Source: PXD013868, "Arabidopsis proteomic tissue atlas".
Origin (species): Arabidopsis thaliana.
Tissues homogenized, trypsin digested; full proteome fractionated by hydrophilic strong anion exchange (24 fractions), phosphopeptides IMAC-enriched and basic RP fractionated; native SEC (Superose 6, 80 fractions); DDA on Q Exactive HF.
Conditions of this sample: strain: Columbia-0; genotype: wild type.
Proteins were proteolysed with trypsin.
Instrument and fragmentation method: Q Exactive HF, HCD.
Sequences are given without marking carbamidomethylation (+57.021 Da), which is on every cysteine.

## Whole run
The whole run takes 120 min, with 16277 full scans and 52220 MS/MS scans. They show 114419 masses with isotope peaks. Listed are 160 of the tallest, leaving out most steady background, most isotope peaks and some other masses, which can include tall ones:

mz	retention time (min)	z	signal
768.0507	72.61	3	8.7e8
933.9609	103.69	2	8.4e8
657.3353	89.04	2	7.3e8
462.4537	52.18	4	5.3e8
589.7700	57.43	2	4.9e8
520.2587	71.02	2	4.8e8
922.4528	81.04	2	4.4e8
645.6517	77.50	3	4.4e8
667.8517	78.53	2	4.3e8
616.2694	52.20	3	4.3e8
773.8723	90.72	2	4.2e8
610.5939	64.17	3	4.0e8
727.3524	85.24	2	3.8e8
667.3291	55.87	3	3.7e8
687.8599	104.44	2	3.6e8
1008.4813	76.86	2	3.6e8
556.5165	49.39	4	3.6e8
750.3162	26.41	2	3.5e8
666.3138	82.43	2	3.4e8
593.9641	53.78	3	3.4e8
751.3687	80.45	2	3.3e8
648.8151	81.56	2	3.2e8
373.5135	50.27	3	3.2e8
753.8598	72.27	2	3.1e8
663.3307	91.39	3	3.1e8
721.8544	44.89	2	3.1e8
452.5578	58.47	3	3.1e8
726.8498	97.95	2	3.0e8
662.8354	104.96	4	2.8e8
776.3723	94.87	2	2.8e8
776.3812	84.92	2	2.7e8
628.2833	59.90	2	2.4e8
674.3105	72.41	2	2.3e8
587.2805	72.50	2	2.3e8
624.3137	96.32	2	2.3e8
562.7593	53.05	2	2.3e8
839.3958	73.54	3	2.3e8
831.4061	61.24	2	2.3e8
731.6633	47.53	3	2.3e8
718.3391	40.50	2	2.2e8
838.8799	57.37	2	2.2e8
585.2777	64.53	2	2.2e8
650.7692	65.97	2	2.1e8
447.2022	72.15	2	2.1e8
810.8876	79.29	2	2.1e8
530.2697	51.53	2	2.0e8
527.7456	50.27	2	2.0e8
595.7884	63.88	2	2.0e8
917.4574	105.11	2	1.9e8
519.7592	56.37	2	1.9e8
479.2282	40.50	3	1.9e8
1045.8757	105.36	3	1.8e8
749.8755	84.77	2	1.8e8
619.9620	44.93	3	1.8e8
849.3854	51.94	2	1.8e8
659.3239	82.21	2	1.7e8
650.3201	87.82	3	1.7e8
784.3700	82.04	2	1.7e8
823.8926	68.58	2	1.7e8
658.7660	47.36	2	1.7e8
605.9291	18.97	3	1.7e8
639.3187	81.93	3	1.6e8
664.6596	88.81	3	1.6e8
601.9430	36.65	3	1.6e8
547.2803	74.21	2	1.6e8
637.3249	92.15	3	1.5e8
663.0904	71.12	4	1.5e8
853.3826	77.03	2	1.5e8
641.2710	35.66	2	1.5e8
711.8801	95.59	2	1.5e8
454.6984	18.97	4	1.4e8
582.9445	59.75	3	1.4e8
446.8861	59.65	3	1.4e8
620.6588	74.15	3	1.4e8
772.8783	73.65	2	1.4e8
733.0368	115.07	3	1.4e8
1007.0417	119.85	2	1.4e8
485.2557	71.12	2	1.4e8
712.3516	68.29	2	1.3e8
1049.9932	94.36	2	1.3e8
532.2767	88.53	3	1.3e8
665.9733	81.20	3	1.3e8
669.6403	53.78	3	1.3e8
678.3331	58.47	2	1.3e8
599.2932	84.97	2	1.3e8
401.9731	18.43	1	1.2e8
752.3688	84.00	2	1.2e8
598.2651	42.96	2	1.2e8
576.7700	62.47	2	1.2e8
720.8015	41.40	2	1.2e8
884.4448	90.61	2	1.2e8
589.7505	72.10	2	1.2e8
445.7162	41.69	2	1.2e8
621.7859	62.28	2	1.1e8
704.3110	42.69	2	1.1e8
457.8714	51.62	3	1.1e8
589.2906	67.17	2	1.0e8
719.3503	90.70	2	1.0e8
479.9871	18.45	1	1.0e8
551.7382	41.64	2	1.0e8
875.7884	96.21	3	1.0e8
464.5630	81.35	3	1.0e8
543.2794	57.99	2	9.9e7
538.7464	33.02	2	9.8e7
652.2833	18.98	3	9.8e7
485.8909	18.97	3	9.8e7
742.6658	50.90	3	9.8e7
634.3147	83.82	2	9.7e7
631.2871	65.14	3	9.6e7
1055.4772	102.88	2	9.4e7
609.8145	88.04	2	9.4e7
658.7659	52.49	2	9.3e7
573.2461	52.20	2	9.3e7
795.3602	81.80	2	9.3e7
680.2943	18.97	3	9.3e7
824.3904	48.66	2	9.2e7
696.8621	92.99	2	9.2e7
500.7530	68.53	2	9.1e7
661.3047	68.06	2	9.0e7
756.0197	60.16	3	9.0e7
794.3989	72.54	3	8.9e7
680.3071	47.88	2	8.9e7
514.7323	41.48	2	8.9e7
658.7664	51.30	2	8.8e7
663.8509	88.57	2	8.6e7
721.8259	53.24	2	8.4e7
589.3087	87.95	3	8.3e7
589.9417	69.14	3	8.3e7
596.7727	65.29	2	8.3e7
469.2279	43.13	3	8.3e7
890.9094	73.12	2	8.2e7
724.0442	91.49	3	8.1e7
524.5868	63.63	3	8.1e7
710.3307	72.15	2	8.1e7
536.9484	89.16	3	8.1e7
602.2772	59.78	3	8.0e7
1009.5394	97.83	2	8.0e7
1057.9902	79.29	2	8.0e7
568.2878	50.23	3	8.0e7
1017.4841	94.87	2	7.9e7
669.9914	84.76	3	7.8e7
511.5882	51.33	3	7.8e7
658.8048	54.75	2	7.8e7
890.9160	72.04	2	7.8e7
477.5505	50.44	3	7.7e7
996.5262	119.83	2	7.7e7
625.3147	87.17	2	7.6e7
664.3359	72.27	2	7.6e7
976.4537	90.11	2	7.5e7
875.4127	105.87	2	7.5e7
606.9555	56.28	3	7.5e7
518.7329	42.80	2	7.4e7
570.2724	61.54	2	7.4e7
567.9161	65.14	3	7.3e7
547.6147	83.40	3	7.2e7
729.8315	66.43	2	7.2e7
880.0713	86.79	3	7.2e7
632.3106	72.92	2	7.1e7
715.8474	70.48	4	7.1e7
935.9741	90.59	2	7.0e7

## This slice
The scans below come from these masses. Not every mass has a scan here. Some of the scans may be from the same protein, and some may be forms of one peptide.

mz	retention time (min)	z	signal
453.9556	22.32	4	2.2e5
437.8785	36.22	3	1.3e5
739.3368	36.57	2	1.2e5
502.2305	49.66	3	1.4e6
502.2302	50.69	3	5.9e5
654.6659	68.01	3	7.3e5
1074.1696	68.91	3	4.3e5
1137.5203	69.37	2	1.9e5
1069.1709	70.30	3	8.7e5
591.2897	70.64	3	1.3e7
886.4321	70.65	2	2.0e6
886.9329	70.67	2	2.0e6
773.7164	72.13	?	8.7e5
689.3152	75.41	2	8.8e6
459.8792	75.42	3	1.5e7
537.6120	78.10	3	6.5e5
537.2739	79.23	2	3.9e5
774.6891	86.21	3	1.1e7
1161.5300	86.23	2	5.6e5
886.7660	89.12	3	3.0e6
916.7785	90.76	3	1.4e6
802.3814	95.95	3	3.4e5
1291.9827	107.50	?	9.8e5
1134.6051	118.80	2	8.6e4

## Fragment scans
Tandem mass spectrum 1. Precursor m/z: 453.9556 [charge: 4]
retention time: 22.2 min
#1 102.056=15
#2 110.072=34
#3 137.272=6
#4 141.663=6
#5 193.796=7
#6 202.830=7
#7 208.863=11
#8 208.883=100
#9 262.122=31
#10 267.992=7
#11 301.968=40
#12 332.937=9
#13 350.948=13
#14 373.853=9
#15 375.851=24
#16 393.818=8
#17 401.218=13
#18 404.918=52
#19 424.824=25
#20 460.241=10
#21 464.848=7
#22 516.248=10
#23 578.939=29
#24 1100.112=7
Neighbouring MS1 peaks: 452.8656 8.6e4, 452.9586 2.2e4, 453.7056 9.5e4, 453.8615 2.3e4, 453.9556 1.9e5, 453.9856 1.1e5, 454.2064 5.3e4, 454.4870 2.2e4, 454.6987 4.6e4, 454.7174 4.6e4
Fragment ions: imm E at 102.056 | imm H at 110.072 | b4^2 at 262.122 | y6^2 at 401.218 | y8^2 at 516.248
Interpretation: HRNDEEDDLENNRR isolated at M+1 [0.60]

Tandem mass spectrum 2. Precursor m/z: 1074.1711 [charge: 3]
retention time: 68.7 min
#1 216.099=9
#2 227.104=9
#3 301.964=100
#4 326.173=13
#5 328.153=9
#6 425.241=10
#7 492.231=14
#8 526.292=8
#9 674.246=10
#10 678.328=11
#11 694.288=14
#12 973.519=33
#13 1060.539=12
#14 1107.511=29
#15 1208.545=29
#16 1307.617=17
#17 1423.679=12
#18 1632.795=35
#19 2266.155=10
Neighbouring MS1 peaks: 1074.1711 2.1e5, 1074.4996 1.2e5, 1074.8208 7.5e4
Fragment ions: internal SQ at 216.099 | internal PE at 227.104 | internal PEVV at 425.241 | y4 at 492.231 | b6-NH3 at 674.246 | y6 at 678.328 | b12^2 at 694.288 | y18^2 at 973.519 | y10 at 1107.511 | y11 at 1208.545 | y12 at 1307.617 | y15 at 1632.795
Interpretation: M(+15.99)EDNGKPEDNQLVTPEVVTSQDVSVEESK isolated at M+1 [0.85]

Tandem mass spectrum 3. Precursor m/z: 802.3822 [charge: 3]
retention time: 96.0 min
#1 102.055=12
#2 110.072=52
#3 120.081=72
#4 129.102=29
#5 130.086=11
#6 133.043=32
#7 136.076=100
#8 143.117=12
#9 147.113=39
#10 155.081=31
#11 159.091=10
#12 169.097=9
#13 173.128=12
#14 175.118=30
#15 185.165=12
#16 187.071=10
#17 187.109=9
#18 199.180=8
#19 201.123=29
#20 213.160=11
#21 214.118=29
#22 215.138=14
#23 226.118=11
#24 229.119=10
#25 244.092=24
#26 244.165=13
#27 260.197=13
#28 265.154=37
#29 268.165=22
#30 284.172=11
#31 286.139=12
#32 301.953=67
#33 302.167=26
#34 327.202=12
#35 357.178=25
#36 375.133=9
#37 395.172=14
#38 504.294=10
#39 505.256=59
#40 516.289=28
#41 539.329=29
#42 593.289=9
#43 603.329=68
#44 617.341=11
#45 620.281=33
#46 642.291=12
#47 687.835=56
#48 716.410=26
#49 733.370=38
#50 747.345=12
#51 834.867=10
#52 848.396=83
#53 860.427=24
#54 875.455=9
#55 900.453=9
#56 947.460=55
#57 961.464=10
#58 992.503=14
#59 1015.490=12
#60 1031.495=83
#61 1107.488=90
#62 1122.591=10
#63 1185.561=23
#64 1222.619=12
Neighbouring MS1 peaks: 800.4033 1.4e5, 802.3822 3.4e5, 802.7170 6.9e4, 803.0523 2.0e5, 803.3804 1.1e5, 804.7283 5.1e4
Fragment ions: imm H at 110.072 | imm F at 120.081 | imm C(cam) at 133.043 | imm Y at 136.076 | internal PG at 155.081 | y1 at 175.118 | internal DL-CO at 201.123 | internal DL at 229.119 | internal PGL at 268.165 | internal LDG at 286.139 | internal CVD at 375.133 | y4 at 505.256 | b11^2 at 593.289 | y5 at 620.281 | internal PGLCVD at 642.291 | y12^2 at 687.835 | y6 at 733.370 | b6 at 747.345 | y7 at 848.396 | b7 at 860.427 | y8 at 947.460 | b9 at 1031.495 | y9 at 1107.488 | b11 at 1185.561
Interpretation: IYAHDFIGNPGLCVDLDGLCR [0.99]

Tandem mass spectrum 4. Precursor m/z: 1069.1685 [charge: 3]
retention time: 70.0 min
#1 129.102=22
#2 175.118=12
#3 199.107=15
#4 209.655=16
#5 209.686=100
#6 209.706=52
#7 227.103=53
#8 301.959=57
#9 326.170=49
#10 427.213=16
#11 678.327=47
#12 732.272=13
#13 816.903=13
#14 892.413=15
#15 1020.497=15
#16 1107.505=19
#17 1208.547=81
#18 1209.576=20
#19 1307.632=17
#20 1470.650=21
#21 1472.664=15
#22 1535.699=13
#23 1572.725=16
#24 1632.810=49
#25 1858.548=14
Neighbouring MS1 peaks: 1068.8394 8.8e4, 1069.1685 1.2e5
Fragment ions: y1-H2O at 129.102 | internal PEV at 326.170 | y6 at 678.327 | y15^2 at 816.903 | y8 at 892.413 | y9 at 1020.497 | y10 at 1107.505 | y11 at 1208.547 | y12 at 1307.632 | b13 at 1470.650 | y15 at 1632.810
Interpretation: MEDNGKPEDNQLVTPEVVTSQDVSVEESK isolated at M+2 [0.85]

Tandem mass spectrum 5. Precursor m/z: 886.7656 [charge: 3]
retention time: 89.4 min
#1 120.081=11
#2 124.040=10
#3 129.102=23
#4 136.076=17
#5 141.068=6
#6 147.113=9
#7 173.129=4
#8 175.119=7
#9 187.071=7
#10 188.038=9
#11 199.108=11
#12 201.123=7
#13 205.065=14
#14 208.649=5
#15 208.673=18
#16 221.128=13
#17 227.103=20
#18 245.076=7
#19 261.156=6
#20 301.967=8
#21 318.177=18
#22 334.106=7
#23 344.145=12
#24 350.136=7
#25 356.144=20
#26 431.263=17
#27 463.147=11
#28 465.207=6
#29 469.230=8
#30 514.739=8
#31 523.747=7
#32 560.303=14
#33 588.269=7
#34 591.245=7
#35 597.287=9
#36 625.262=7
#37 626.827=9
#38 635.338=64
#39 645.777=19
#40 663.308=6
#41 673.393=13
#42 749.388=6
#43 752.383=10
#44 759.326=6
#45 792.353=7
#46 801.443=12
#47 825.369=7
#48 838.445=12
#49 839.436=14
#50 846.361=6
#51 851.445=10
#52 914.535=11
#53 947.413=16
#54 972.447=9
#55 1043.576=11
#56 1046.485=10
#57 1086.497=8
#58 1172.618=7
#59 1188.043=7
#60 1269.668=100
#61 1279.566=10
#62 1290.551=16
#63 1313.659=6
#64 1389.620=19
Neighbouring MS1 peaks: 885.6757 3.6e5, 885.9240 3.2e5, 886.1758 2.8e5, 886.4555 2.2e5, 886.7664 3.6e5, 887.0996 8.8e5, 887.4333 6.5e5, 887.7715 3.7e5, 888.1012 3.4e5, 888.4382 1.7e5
Fragment ions: y1-H2O at 129.102 | y1 at 147.113 | internal TV-CO at 173.129 | internal PE-CO at 199.108 | internal TV at 201.123 | b2 at 205.065 | internal PE at 227.103 | internal ED at 245.076 | y2 at 261.156 | y3 at 318.177 | b3 at 334.106 | internal VED at 344.145 | internal PEE at 356.144 | y4 at 431.263 | b4 at 463.147 | b9-H2O^2 at 465.207 | internal PEEL at 469.230 | b10-H2O^2 at 514.739 | b10^2 at 523.747 | y5 at 560.303 | b11^2 at 588.269 | b5 at 591.245 | internal PEELQ at 597.287 | y11-NH3^2 at 626.827 | y11^2 at 635.338 | b12^2 at 645.777 | y6 at 673.393 | b7 at 759.326 | y7 at 801.443 | b8 at 846.361 | y8 at 914.535 | b9 at 947.413 | y9 at 1043.576 | b10 at 1046.485 | y10 at 1172.618 | y11 at 1269.668 | b12 at 1290.551 | b13 at 1389.620
Interpretation: GM(+15.99)EEKPASTVEDVPEELQLELGNK [0.99]

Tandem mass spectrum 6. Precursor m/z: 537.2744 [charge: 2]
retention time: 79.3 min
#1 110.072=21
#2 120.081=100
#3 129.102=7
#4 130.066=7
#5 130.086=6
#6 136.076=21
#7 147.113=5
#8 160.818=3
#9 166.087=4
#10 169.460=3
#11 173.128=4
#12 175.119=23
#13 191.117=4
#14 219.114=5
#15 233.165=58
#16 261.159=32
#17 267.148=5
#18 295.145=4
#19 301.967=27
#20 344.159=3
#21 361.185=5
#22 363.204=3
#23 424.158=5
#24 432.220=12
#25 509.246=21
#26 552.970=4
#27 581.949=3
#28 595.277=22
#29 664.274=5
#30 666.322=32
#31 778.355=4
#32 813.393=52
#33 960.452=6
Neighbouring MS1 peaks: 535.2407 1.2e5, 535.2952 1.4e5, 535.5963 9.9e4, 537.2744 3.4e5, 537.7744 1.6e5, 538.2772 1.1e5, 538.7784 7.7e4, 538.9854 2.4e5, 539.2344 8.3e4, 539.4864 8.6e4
Fragment ions: imm F at 120.081 | imm Y at 136.076 | y1 at 175.119 | internal FA-CO at 191.117 | internal FA at 219.114 | a2 at 233.165 | b2 at 261.159 | internal FF-CO at 267.148 | internal FF at 295.145 | y3-NH3 at 344.159 | y3 at 361.185 | y4 at 432.220 | y5 at 595.277 | y6 at 666.322 | y7 at 813.393 | y8 at 960.452
Interpretation: LFFAYAADR [0.99]

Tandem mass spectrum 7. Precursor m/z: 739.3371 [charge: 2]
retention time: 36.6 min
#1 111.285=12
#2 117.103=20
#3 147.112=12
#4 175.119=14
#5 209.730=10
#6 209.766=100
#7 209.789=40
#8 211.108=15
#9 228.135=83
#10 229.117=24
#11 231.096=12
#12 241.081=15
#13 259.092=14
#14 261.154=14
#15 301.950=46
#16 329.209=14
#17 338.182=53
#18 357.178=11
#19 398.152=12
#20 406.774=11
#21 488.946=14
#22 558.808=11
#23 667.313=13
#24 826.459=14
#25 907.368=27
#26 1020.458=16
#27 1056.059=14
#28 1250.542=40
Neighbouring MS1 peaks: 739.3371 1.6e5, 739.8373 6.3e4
Fragment ions: y1 at 147.112 | b2-NH3 at 211.108 | b2 at 228.135 | y2 at 261.154 | b3 at 357.178 | y8 at 907.368 | y9 at 1020.458 | y11 at 1250.542
Interpretation: VQETIDAEESDNK [0.99]

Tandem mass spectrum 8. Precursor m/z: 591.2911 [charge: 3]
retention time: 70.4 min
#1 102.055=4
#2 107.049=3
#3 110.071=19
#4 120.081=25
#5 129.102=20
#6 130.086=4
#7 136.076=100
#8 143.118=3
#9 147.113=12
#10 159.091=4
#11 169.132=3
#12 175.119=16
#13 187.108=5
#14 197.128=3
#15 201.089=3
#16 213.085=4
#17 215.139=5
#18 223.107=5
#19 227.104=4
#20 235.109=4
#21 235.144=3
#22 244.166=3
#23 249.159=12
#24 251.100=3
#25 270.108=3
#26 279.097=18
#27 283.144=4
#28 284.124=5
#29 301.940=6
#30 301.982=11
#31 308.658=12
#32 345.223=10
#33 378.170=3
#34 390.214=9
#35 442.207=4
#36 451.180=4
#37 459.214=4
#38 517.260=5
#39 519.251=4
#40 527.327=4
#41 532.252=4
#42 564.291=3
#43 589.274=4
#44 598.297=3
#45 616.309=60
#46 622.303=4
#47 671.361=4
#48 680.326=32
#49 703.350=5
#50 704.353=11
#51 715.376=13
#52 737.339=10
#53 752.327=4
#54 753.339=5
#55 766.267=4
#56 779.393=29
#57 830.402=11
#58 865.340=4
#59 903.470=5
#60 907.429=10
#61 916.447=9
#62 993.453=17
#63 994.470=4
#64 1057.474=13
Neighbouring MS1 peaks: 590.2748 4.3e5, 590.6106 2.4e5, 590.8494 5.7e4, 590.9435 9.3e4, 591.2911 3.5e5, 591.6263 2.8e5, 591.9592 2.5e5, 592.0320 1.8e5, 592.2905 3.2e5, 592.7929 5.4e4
Fragment ions: imm E at 102.055 | y1-H2O at 129.102 | y1-NH3 at 130.086 | imm Y at 136.076 | y1 at 147.113 | imm W at 159.091 | internal VP-CO at 169.132 | internal VP at 197.128 | internal PE at 227.104 | internal YD-CO at 251.100 | internal YD at 279.097 | internal PEG at 284.124 | y5^2 at 308.658 | y3 at 390.214 | internal SAEY at 451.180 | b5 at 517.260 | y4 at 519.251 | y5-H2O at 598.297 | y5 at 616.309 | b6 at 680.326 | y6 at 715.376 | b7 at 779.393 | y7 at 830.402 | b9 at 1057.474
Interpretation: KTSAEYVYDVPEGWK [0.99]
Likely also present: YRPDGYTPDGWDGLR/3 at m/z 589.94, with y1 at 175.119 | y3 at 345.223 | b4 at 532.252 | b5 at 589.274 | y6 at 703.350

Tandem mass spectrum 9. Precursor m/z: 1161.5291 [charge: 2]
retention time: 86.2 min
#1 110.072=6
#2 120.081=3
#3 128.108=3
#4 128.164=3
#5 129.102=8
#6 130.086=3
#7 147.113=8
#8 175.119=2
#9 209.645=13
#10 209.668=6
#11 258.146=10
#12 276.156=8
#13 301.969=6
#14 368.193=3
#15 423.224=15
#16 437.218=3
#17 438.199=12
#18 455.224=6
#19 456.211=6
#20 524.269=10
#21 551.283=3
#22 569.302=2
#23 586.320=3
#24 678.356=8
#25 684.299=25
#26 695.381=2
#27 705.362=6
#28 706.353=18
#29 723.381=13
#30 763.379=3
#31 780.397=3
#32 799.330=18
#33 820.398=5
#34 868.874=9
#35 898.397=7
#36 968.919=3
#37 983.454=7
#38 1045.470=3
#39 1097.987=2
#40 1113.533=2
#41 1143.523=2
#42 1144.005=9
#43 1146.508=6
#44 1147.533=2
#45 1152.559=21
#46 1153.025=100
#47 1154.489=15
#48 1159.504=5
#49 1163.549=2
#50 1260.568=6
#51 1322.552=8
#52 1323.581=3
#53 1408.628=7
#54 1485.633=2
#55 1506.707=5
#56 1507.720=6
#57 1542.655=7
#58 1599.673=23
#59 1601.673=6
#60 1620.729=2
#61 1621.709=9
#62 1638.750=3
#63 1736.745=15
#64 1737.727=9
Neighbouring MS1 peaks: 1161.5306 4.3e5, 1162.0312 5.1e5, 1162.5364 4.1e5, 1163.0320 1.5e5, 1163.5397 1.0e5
Fragment ions: imm H at 110.072 | imm F at 120.081 | y1-H2O at 129.102 | y1-NH3 at 130.086 | y1 at 147.113 | y2-H2O at 258.146 | y2 at 276.156 | b4-H2O at 368.193 | y3 at 423.224 | b5-H2O at 455.224 | b5-NH3 at 456.211 | y4 at 524.269 | b6-NH3 at 569.302 | b6 at 586.320 | y5 at 684.299 | a7 at 695.381 | b7-H2O at 705.362 | b7-NH3 at 706.353 | b7 at 723.381 | b8-NH3 at 763.379 | b8 at 780.397 | y6 at 799.330 | b9-NH3 at 820.398 | y14^2 at 868.874 | y7 at 898.397 | y16^2 at 968.919 | b10-NH3 at 983.454 | y8 at 1045.470 | b11-NH3 at 1146.508 | precursor-NH3^2 at 1153.025 | y9 at 1159.504 | b11 at 1163.549 | b12-NH3 at 1260.568 | y10 at 1322.552 | y11 at 1485.633 | b14-NH3 at 1506.707 | b14-NH3 M+1 at 1507.720 | y12 at 1542.655 | y13 at 1599.673 | b15-H2O at 1620.729 | b15-NH3 at 1621.709 | b15 at 1638.750 | y14 at 1736.745
Interpretation: QGSLSLHGGYYNFVDCTFEK [0.99]

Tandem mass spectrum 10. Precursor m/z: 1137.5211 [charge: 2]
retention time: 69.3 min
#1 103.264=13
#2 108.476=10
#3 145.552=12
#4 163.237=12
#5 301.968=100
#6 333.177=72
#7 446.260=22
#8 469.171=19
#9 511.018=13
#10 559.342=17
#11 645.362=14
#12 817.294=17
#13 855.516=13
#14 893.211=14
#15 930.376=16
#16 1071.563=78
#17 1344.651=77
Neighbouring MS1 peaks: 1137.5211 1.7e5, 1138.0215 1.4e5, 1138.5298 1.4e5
Fragment ions: y3 at 333.177 | y4 at 446.260 | b5-NH3 at 469.171 | y5 at 559.342 | b8 at 817.294 | b9 at 930.376 | y10 at 1071.563 | y13 at 1344.651
Interpretation: N(+0.98)AGNQTDDIGSEPQTDALIADK [0.60] or NAGN(+0.98)QTDDIGSEPQTDALIADK [0.20] or NAGNQ(+0.98)TDDIGSEPQTDALIADK [0.05]

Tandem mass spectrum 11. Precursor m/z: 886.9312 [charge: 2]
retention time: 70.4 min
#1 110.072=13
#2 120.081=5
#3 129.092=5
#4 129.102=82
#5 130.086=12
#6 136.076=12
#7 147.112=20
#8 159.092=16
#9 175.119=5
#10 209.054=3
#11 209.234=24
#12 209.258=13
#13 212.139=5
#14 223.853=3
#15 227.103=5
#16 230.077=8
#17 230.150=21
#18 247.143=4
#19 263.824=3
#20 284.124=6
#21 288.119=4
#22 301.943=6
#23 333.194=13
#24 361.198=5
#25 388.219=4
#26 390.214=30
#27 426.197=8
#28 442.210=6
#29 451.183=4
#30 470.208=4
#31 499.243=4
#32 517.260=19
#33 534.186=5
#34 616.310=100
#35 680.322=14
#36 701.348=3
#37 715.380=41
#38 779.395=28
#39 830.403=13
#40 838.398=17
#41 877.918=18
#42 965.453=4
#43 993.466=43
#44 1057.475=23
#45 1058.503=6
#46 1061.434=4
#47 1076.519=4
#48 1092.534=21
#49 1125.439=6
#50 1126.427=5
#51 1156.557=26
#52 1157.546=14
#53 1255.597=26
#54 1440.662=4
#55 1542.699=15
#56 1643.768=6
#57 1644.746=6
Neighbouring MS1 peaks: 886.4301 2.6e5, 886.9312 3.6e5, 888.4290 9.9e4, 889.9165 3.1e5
Fragment ions: y1-H2O at 129.102 | y1-NH3 at 130.086 | imm Y at 136.076 | y1 at 147.112 | imm W at 159.092 | b2-H2O at 212.139 | internal PE at 227.103 | b2 at 230.150 | internal PEG at 284.124 | internal SAE at 288.119 | y2 at 333.194 | b4 at 388.219 | y3 at 390.214 | internal SAEY at 451.183 | b5-H2O at 499.243 | b5 at 517.260 | y5 at 616.310 | b6 at 680.322 | y6 at 715.380 | b7 at 779.395 | y7 at 830.403 | precursor-NH3^2 at 877.918 | y8 at 993.466 | b9 at 1057.475 | y9 at 1092.534 | b10 at 1156.557 | y10 at 1255.597 | y13 at 1542.699 | y14 at 1643.768
Interpretation: KTSAEYVYDVPEGWK isolated at M+1 [0.99]

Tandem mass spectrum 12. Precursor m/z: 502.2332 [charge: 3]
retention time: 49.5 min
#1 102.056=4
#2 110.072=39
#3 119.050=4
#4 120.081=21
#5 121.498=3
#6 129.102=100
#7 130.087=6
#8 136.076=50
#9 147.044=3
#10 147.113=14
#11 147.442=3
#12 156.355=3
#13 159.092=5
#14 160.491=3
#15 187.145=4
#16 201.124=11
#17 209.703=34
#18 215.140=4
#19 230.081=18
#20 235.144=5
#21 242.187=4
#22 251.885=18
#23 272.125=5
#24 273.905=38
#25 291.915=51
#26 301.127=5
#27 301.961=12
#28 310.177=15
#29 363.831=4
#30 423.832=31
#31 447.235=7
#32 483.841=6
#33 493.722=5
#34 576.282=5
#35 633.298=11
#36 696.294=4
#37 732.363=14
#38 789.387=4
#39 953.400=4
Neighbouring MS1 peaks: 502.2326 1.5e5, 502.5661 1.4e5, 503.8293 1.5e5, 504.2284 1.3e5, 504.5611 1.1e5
Fragment ions: imm E at 102.056 | imm H at 110.072 | imm F at 120.081 | y1-H2O at 129.102 | y1-NH3 at 130.087 | imm Y at 136.076 | y1 at 147.113 | b2 at 242.187 | y2 at 310.177 | y3 at 447.235 | y4 at 576.282 | y7 at 953.400
Interpretation: LKYM(+15.99)DDFEHYK [0.99]

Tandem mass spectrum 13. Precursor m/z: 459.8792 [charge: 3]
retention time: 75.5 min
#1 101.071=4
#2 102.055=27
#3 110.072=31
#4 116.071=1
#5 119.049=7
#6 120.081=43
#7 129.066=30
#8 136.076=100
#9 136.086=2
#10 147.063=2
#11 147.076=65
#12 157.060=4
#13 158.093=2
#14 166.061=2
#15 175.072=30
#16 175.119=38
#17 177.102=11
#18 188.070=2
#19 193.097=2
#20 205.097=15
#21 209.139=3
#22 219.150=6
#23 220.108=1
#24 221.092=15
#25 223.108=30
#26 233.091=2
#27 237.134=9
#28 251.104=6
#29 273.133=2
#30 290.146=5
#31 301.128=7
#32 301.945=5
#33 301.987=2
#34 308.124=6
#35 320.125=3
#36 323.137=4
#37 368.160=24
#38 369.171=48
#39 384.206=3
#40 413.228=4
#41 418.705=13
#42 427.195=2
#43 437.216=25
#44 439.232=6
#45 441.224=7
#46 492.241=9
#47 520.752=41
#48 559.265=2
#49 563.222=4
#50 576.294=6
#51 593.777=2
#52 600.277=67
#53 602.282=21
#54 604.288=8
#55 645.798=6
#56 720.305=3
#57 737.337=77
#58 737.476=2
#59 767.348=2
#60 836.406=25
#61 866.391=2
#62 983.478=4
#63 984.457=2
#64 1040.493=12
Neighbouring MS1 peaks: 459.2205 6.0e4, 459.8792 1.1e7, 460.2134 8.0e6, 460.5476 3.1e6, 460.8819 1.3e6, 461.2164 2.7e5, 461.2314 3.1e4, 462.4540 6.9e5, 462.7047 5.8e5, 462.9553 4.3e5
Fragment ions: imm H at 110.072 | imm F at 120.081 | imm Y at 136.076 | a2 at 147.076 | b2-H2O at 157.060 | y1-NH3 at 158.093 | b2 at 175.072 | y1 at 175.119 | internal GF-CO at 177.102 | internal YG-CO at 193.097 | internal GF at 205.097 | internal VH-CO at 209.139 | internal YG at 221.092 | internal SY-CO at 223.108 | internal SY-H2O at 233.091 | internal VH at 237.134 | internal SY at 251.104 | internal HY-CO at 273.133 | y2 at 290.146 | internal HY at 301.128 | internal SYG at 308.124 | b3-H2O at 320.125 | internal YGF at 368.160 | y5^2 at 369.171 | internal FVH at 384.206 | y6^2 at 418.705 | y3 at 437.216 | internal GFVH at 441.224 | y7^2 at 492.241 | y8^2 at 520.752 | internal HYFD at 563.222 | y4 at 600.277 | y9^2 at 602.282 | y10^2 at 645.798 | y5-NH3 at 720.305 | y5 at 737.337 | y6 at 836.406 | y7 at 983.478 | y8 at 1040.493
Interpretation: SSYGFVHYFDR [0.99]

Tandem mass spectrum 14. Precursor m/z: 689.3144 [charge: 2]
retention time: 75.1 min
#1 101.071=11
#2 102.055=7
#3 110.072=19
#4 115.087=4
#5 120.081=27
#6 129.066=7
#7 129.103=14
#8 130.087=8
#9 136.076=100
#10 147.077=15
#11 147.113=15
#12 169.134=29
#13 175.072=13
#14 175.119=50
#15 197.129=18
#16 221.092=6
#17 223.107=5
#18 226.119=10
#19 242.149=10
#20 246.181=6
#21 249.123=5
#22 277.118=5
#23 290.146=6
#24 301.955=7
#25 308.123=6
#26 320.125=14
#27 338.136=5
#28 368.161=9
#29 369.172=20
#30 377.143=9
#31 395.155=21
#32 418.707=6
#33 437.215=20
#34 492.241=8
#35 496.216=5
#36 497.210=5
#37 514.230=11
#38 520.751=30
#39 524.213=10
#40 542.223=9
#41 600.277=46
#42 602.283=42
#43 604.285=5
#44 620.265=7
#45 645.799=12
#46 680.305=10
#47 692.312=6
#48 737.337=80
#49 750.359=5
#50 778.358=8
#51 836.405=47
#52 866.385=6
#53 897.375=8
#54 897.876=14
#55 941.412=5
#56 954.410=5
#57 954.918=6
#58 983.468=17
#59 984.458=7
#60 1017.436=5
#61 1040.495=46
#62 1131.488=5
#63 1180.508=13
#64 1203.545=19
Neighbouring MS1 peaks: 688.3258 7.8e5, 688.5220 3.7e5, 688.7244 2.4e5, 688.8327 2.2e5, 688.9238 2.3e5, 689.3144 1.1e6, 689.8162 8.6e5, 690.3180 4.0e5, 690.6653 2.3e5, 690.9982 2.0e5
Same neutral mass as scan 13, in a different charge state and at about the same time. The peaks in common include scan 13's y6, y6^2, y7, y7^2, y8, y8^2, y9^2 and y10^2.
Fragment ions: imm H at 110.072 | imm F at 120.081 | imm Y at 136.076 | a2 at 147.077 | b2 at 175.072 | y1 at 175.119 | internal YG at 221.092 | y2 at 290.146 | internal SYG at 308.123 | b3-H2O at 320.125 | b3 at 338.136 | internal YGF at 368.161 | y5^2 at 369.172 | b4-H2O at 377.143 | b4 at 395.155 | y6^2 at 418.707 | y3 at 437.215 | y7^2 at 492.241 | a5 at 514.230 | y8^2 at 520.751 | b5-H2O at 524.213 | b5 at 542.223 | y4 at 600.277 | y9^2 at 602.283 | y10^2 at 645.799 | precursor-H2O^2 at 680.305 | y5 at 737.337 | a7 at 750.359 | b7 at 778.358 | y6 at 836.405 | b8 at 941.412 | y7 at 983.468 | y8 at 1040.495
Interpretation: SSYGFVHYFDR [0.99]

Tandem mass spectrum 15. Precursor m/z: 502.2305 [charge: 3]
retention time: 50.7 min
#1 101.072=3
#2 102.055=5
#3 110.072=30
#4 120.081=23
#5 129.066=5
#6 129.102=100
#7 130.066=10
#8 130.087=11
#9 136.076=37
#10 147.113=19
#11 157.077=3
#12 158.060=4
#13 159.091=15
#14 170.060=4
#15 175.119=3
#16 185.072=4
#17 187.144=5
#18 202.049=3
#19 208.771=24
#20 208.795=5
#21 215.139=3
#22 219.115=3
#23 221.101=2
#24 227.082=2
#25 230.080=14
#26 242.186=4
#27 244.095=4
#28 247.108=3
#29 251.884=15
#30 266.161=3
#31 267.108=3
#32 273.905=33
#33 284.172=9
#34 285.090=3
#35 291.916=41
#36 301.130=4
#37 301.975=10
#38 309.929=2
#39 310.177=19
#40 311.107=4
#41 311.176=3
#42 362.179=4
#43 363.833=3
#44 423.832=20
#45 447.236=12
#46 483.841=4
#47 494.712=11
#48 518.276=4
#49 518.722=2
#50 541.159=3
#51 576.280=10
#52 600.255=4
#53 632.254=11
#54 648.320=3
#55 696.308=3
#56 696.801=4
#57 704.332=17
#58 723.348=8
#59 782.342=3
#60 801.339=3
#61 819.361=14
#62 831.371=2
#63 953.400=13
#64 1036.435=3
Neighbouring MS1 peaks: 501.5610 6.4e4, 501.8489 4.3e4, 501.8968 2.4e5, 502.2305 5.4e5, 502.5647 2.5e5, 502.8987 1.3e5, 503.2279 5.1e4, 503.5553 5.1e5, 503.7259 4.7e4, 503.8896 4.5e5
The same precursor as scan 12. Recurring here: scan 12's b2, y1, y2, y3, y4 and y7.
Fragment ions: imm E at 102.055 | imm H at 110.072 | imm F at 120.081 | y1-H2O at 129.102 | y1-NH3 at 130.087 | imm Y at 136.076 | y1 at 147.113 | b2 at 242.186 | y2 at 310.177 | y5^2 at 362.179 | y3 at 447.236 | internal YM(+15.99)DD at 541.159 | y4 at 576.280 | y9-CH4SO^2 at 600.255 | y9^2 at 632.254 | y10^2 at 696.308 | y5 at 723.348 | b6 at 782.342 | y7 at 953.400 | y8-CH4SO at 1036.435
Interpretation: LKYM(+15.99)DDFEHYK [0.99]

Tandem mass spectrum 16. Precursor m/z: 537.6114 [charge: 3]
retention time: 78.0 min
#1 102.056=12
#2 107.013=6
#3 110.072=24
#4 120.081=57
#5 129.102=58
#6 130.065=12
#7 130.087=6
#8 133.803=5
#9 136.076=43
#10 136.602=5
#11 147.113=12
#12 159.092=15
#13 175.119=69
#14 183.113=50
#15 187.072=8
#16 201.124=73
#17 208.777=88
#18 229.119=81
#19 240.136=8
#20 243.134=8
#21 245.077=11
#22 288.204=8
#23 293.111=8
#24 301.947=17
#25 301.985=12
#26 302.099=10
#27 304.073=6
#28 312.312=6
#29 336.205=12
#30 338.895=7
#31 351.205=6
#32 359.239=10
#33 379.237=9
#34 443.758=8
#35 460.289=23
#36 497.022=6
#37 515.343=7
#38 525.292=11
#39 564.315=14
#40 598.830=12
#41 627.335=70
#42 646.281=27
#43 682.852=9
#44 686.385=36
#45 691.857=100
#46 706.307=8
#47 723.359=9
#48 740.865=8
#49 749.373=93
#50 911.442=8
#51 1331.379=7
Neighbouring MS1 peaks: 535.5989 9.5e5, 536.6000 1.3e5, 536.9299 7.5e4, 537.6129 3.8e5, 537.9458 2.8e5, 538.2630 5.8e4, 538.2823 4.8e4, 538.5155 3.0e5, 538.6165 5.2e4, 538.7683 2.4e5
Fragment ions: imm E at 102.056 | imm F at 120.081 | imm Y at 136.076 | y1 at 175.119 | internal EG at 187.072 | a2 at 201.124 | b2 at 229.119 | internal EI at 243.134 | internal DE at 245.077 | internal YE at 293.111 | internal DEG at 302.099 | y6^2 at 379.237 | y7^2 at 443.758 | y4 at 515.343 | y8^2 at 525.292 | y9^2 at 598.830 | y10^2 at 627.335 | y11-H2O^2 at 682.852 | y11^2 at 691.857 | y12-NH3^2 at 740.865 | y12^2 at 749.373
Interpretation: LDEGFYEIEAIRR [0.99]
Likely also present: KWEDSIADEKFDPETALR/4 at m/z 538.27, with y2 at 288.204 | y3 at 359.239 | y4 at 460.289 | b5 at 646.281 | y6 at 686.385

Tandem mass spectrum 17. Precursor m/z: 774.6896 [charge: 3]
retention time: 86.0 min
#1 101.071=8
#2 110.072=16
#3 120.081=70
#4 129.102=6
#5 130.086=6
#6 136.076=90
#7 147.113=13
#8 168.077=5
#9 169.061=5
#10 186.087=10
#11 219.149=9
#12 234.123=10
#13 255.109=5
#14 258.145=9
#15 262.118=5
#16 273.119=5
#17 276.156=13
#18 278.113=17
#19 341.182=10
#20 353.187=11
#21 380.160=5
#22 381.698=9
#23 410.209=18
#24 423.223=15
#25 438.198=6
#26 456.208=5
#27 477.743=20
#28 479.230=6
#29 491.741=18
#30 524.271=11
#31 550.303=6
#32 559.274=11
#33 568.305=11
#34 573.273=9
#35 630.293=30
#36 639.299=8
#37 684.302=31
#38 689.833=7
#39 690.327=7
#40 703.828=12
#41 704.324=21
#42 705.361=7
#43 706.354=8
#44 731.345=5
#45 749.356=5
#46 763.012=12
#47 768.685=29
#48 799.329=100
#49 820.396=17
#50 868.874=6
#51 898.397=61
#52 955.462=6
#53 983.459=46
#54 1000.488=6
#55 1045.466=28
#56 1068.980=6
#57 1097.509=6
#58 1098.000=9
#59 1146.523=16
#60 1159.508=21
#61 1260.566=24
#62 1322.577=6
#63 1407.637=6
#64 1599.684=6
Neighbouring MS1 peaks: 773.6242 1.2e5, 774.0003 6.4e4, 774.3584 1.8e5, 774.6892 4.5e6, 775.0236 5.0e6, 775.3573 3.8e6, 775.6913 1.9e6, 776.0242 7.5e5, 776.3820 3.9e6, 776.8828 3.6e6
The same neutral mass as scan 9, at another charge and at about the same time. Shared peaks include scan 9's y5, y6, y7, y8, y9, y10, y13 and y14^2.
Fragment ions: a1 at 101.071 | imm H at 110.072 | imm F at 120.081 | y1-H2O at 129.102 | y1-NH3 at 130.086 | imm Y at 136.076 | y1 at 147.113 | b2-H2O at 168.077 | b2-NH3 at 169.061 | b2 at 186.087 | internal NF-CO at 234.123 | b3-H2O at 255.109 | y2-H2O at 258.145 | internal NF at 262.118 | b3 at 273.119 | y2 at 276.156 | internal YN at 278.113 | b7-H2O^2 at 353.187 | b8-H2O^2 at 381.698 | b9-H2O^2 at 410.209 | y3 at 423.223 | b5-NH3 at 456.208 | b10-H2O^2 at 491.741 | y4 at 524.271 | b6-H2O at 568.305 | b11-H2O^2 at 573.273 | b12-H2O^2 at 630.293 | b12^2 at 639.299 | y5 at 684.302 | b13-H2O^2 at 703.828 | b13-NH3^2 at 704.324 | b7-H2O at 705.361 | b7-NH3 at 706.354 | precursor-H2O^3 at 768.685 | y6 at 799.329 | b9-NH3 at 820.396 | y14^2 at 868.874 | y7 at 898.397 | b10-NH3 at 983.459 | b10 at 1000.488 | y8 at 1045.466 | y18^2 at 1068.980 | y19^2 at 1097.509 | b11-NH3 at 1146.523 | y9 at 1159.508 | b12-NH3 at 1260.566 | y10 at 1322.577 | b13-NH3 at 1407.637 | y13 at 1599.684
Interpretation: QGSLSLHGGYYNFVDCTFEK [0.99]

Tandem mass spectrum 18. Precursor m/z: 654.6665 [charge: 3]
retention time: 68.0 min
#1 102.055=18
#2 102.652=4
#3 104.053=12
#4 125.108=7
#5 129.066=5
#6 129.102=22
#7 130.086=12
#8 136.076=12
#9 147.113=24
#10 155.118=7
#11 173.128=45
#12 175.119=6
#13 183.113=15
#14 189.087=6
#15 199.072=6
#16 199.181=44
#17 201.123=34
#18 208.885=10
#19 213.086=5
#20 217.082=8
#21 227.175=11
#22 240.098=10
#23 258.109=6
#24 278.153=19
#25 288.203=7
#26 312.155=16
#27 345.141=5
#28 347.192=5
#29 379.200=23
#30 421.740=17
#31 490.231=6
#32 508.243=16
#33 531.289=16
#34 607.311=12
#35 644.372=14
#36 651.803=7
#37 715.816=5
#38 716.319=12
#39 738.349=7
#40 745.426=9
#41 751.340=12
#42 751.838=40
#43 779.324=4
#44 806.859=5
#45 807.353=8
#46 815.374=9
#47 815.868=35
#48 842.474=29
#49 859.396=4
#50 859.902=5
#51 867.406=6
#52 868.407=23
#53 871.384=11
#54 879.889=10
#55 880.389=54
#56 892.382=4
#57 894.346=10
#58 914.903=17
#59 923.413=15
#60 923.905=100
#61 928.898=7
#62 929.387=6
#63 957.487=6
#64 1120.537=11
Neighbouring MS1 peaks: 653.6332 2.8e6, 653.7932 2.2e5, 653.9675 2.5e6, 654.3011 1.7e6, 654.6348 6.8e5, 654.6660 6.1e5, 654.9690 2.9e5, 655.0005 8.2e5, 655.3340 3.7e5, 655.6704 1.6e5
Fragment ions: imm E at 102.055 | imm Y at 136.076 | y1 at 175.119 | a2 at 199.181 | b2 at 227.175 | y2 at 288.203 | y7^2 at 421.740 | y4 at 531.289 | y5 at 644.372 | y6 at 745.426 | y7 at 842.474 | y14-NH3^2 at 859.902 | y14^2 at 868.407
Interpretation: LIDNEKEYDPTLNELR [0.99]

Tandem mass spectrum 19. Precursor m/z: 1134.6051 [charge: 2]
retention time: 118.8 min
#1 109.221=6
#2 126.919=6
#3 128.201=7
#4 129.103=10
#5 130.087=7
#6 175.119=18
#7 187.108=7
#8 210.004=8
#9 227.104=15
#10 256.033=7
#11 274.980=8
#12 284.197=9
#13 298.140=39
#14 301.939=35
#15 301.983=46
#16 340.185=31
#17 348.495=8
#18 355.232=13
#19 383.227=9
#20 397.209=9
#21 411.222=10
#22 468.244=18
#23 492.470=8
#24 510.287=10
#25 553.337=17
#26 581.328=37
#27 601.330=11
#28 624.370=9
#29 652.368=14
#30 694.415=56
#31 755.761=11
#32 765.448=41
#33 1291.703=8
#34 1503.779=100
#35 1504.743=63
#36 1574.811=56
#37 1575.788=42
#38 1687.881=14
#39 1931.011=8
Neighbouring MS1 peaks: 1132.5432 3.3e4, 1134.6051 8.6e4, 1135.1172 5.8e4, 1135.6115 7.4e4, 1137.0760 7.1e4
Fragment ions: y1 at 175.119 | internal SV at 187.108 | internal PE at 227.104 | internal IGL at 284.197 | b3 at 298.140 | internal PEI at 340.185 | internal GLLA at 355.232 | a4 at 383.227 | internal PEIG at 397.209 | b4 at 411.222 | b5 at 468.244 | a6 at 553.337 | b6 at 581.328 | y5 at 601.330 | b7 at 694.415 | b8 at 765.448 | y11 at 1291.703 | y13 at 1503.779 | y14 at 1574.811 | y15 at 1687.881
Interpretation: APEIGLLAPDSVLYLDISPER [0.90]

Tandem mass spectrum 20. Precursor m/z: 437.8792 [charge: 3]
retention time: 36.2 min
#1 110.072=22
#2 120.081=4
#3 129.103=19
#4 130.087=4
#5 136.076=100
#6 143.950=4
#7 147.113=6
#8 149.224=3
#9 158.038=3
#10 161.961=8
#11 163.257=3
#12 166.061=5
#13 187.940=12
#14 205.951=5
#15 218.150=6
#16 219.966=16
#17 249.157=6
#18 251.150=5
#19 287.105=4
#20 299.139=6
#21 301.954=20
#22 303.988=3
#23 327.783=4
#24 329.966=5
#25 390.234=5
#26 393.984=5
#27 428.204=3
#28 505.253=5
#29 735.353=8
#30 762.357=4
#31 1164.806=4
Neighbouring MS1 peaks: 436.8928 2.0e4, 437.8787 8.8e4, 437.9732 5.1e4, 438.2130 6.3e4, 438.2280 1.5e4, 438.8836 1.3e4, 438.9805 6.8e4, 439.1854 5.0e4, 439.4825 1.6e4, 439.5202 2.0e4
Fragment ions: imm H at 110.072 | y1-H2O at 129.103 | y1-NH3 at 130.087 | imm Y at 136.076 | y1 at 147.113 | y2 at 218.150 | internal IH at 251.150 | a2 at 299.139 | y4 at 390.234 | y7 at 735.353
Interpretation: YYIHTEDTAAK [0.95]

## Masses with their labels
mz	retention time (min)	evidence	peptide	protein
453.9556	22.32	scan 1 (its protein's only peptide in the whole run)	HRNDEEDDLENNRR isolated at M+1 (uncertain)	Thymidylate kinase (A0A7G2FHH3), if the peptide is right (rests on one peptide)
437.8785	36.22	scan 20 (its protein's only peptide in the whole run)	YYIHTEDTAAK	ACER (rests on one peptide)
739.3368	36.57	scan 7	VQETIDAEESDNK	hypothetical protein (A0A7G2DXR5)
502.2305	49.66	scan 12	LKYM(+15.99)DDFEHYK	BCA5
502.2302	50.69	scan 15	LKYM(+15.99)DDFEHYK	BCA5
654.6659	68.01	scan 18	LIDNEKEYDPTLNELR	LHP1
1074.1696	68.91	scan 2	M(+15.99)EDNGKPEDNQLVTPEVVTSQDVSVEESK isolated at M+1	hypothetical protein (A0A7G2DXR5)
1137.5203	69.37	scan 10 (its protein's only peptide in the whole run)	N(+0.98)AGNQTDDIGSEPQTDALIADK (uncertain)	AT hook motif-containing protein (A0A654GAC5) (rests on one peptide)
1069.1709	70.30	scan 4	MEDNGKPEDNQLVTPEVVTSQDVSVEESK isolated at M+2	hypothetical protein (A0A7G2DXR5)
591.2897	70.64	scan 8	KTSAEYVYDVPEGWK	At3g63540
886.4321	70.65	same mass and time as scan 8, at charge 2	KTSAEYVYDVPEGWK	At3g63540
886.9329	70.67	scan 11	KTSAEYVYDVPEGWK isolated at M+1	At3g63540
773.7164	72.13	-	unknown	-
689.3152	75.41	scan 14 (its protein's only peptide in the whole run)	SSYGFVHYFDR	UBP1C (or a close relative) (rests on one peptide)
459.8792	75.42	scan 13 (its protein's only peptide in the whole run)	SSYGFVHYFDR	UBP1C (or a close relative) (rests on one peptide)
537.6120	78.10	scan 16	LDEGFYEIEAIRR	LHP1
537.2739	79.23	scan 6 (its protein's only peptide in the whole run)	LFFAYAADR	HPTG1 (rests on one peptide)
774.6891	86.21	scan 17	QGSLSLHGGYYNFVDCTFEK	BCA5
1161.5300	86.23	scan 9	QGSLSLHGGYYNFVDCTFEK	BCA5
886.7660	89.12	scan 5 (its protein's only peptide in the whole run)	GM(+15.99)EEKPASTVEDVPEELQLELGNK	AT hook motif-containing protein (A0A654GAC5) (rests on one peptide)
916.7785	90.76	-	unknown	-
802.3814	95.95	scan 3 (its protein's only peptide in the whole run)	IYAHDFIGNPGLCVDLDGLCR	RLK5 (rests on one peptide)
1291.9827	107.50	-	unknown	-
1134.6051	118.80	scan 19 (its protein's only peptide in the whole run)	APEIGLLAPDSVLYLDISPER	Thymidylate kinase (A0A7G2FHH3) (rests on one peptide)

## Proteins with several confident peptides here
- Scans 2, 4 and 7: 2 peptides of hypothetical protein (AT9943_LOCUS2835, A0A7G2DXR5). These scans cover residues 106-147 of its 797 residues.
- Scans 5 and 10: 2 peptides of AT hook motif-containing protein (At5g52890, A0A654GAC5). These scans cover residues 125-146 and 300-323 of its 385 residues.
- Scans 9, 12, 15 and 17: 2 peptides of Beta carbonic anhydrase 5, chloroplastic (BCA5, Q94CE3). These scans cover residues 95-105 and 255-274 of its 301 residues.
- Scans 16 and 18: 2 peptides of Chromo domain-containing protein LHP1 (LHP1, Q946J8). These scans cover residues 103-115 and 252-267 of its 445 residues.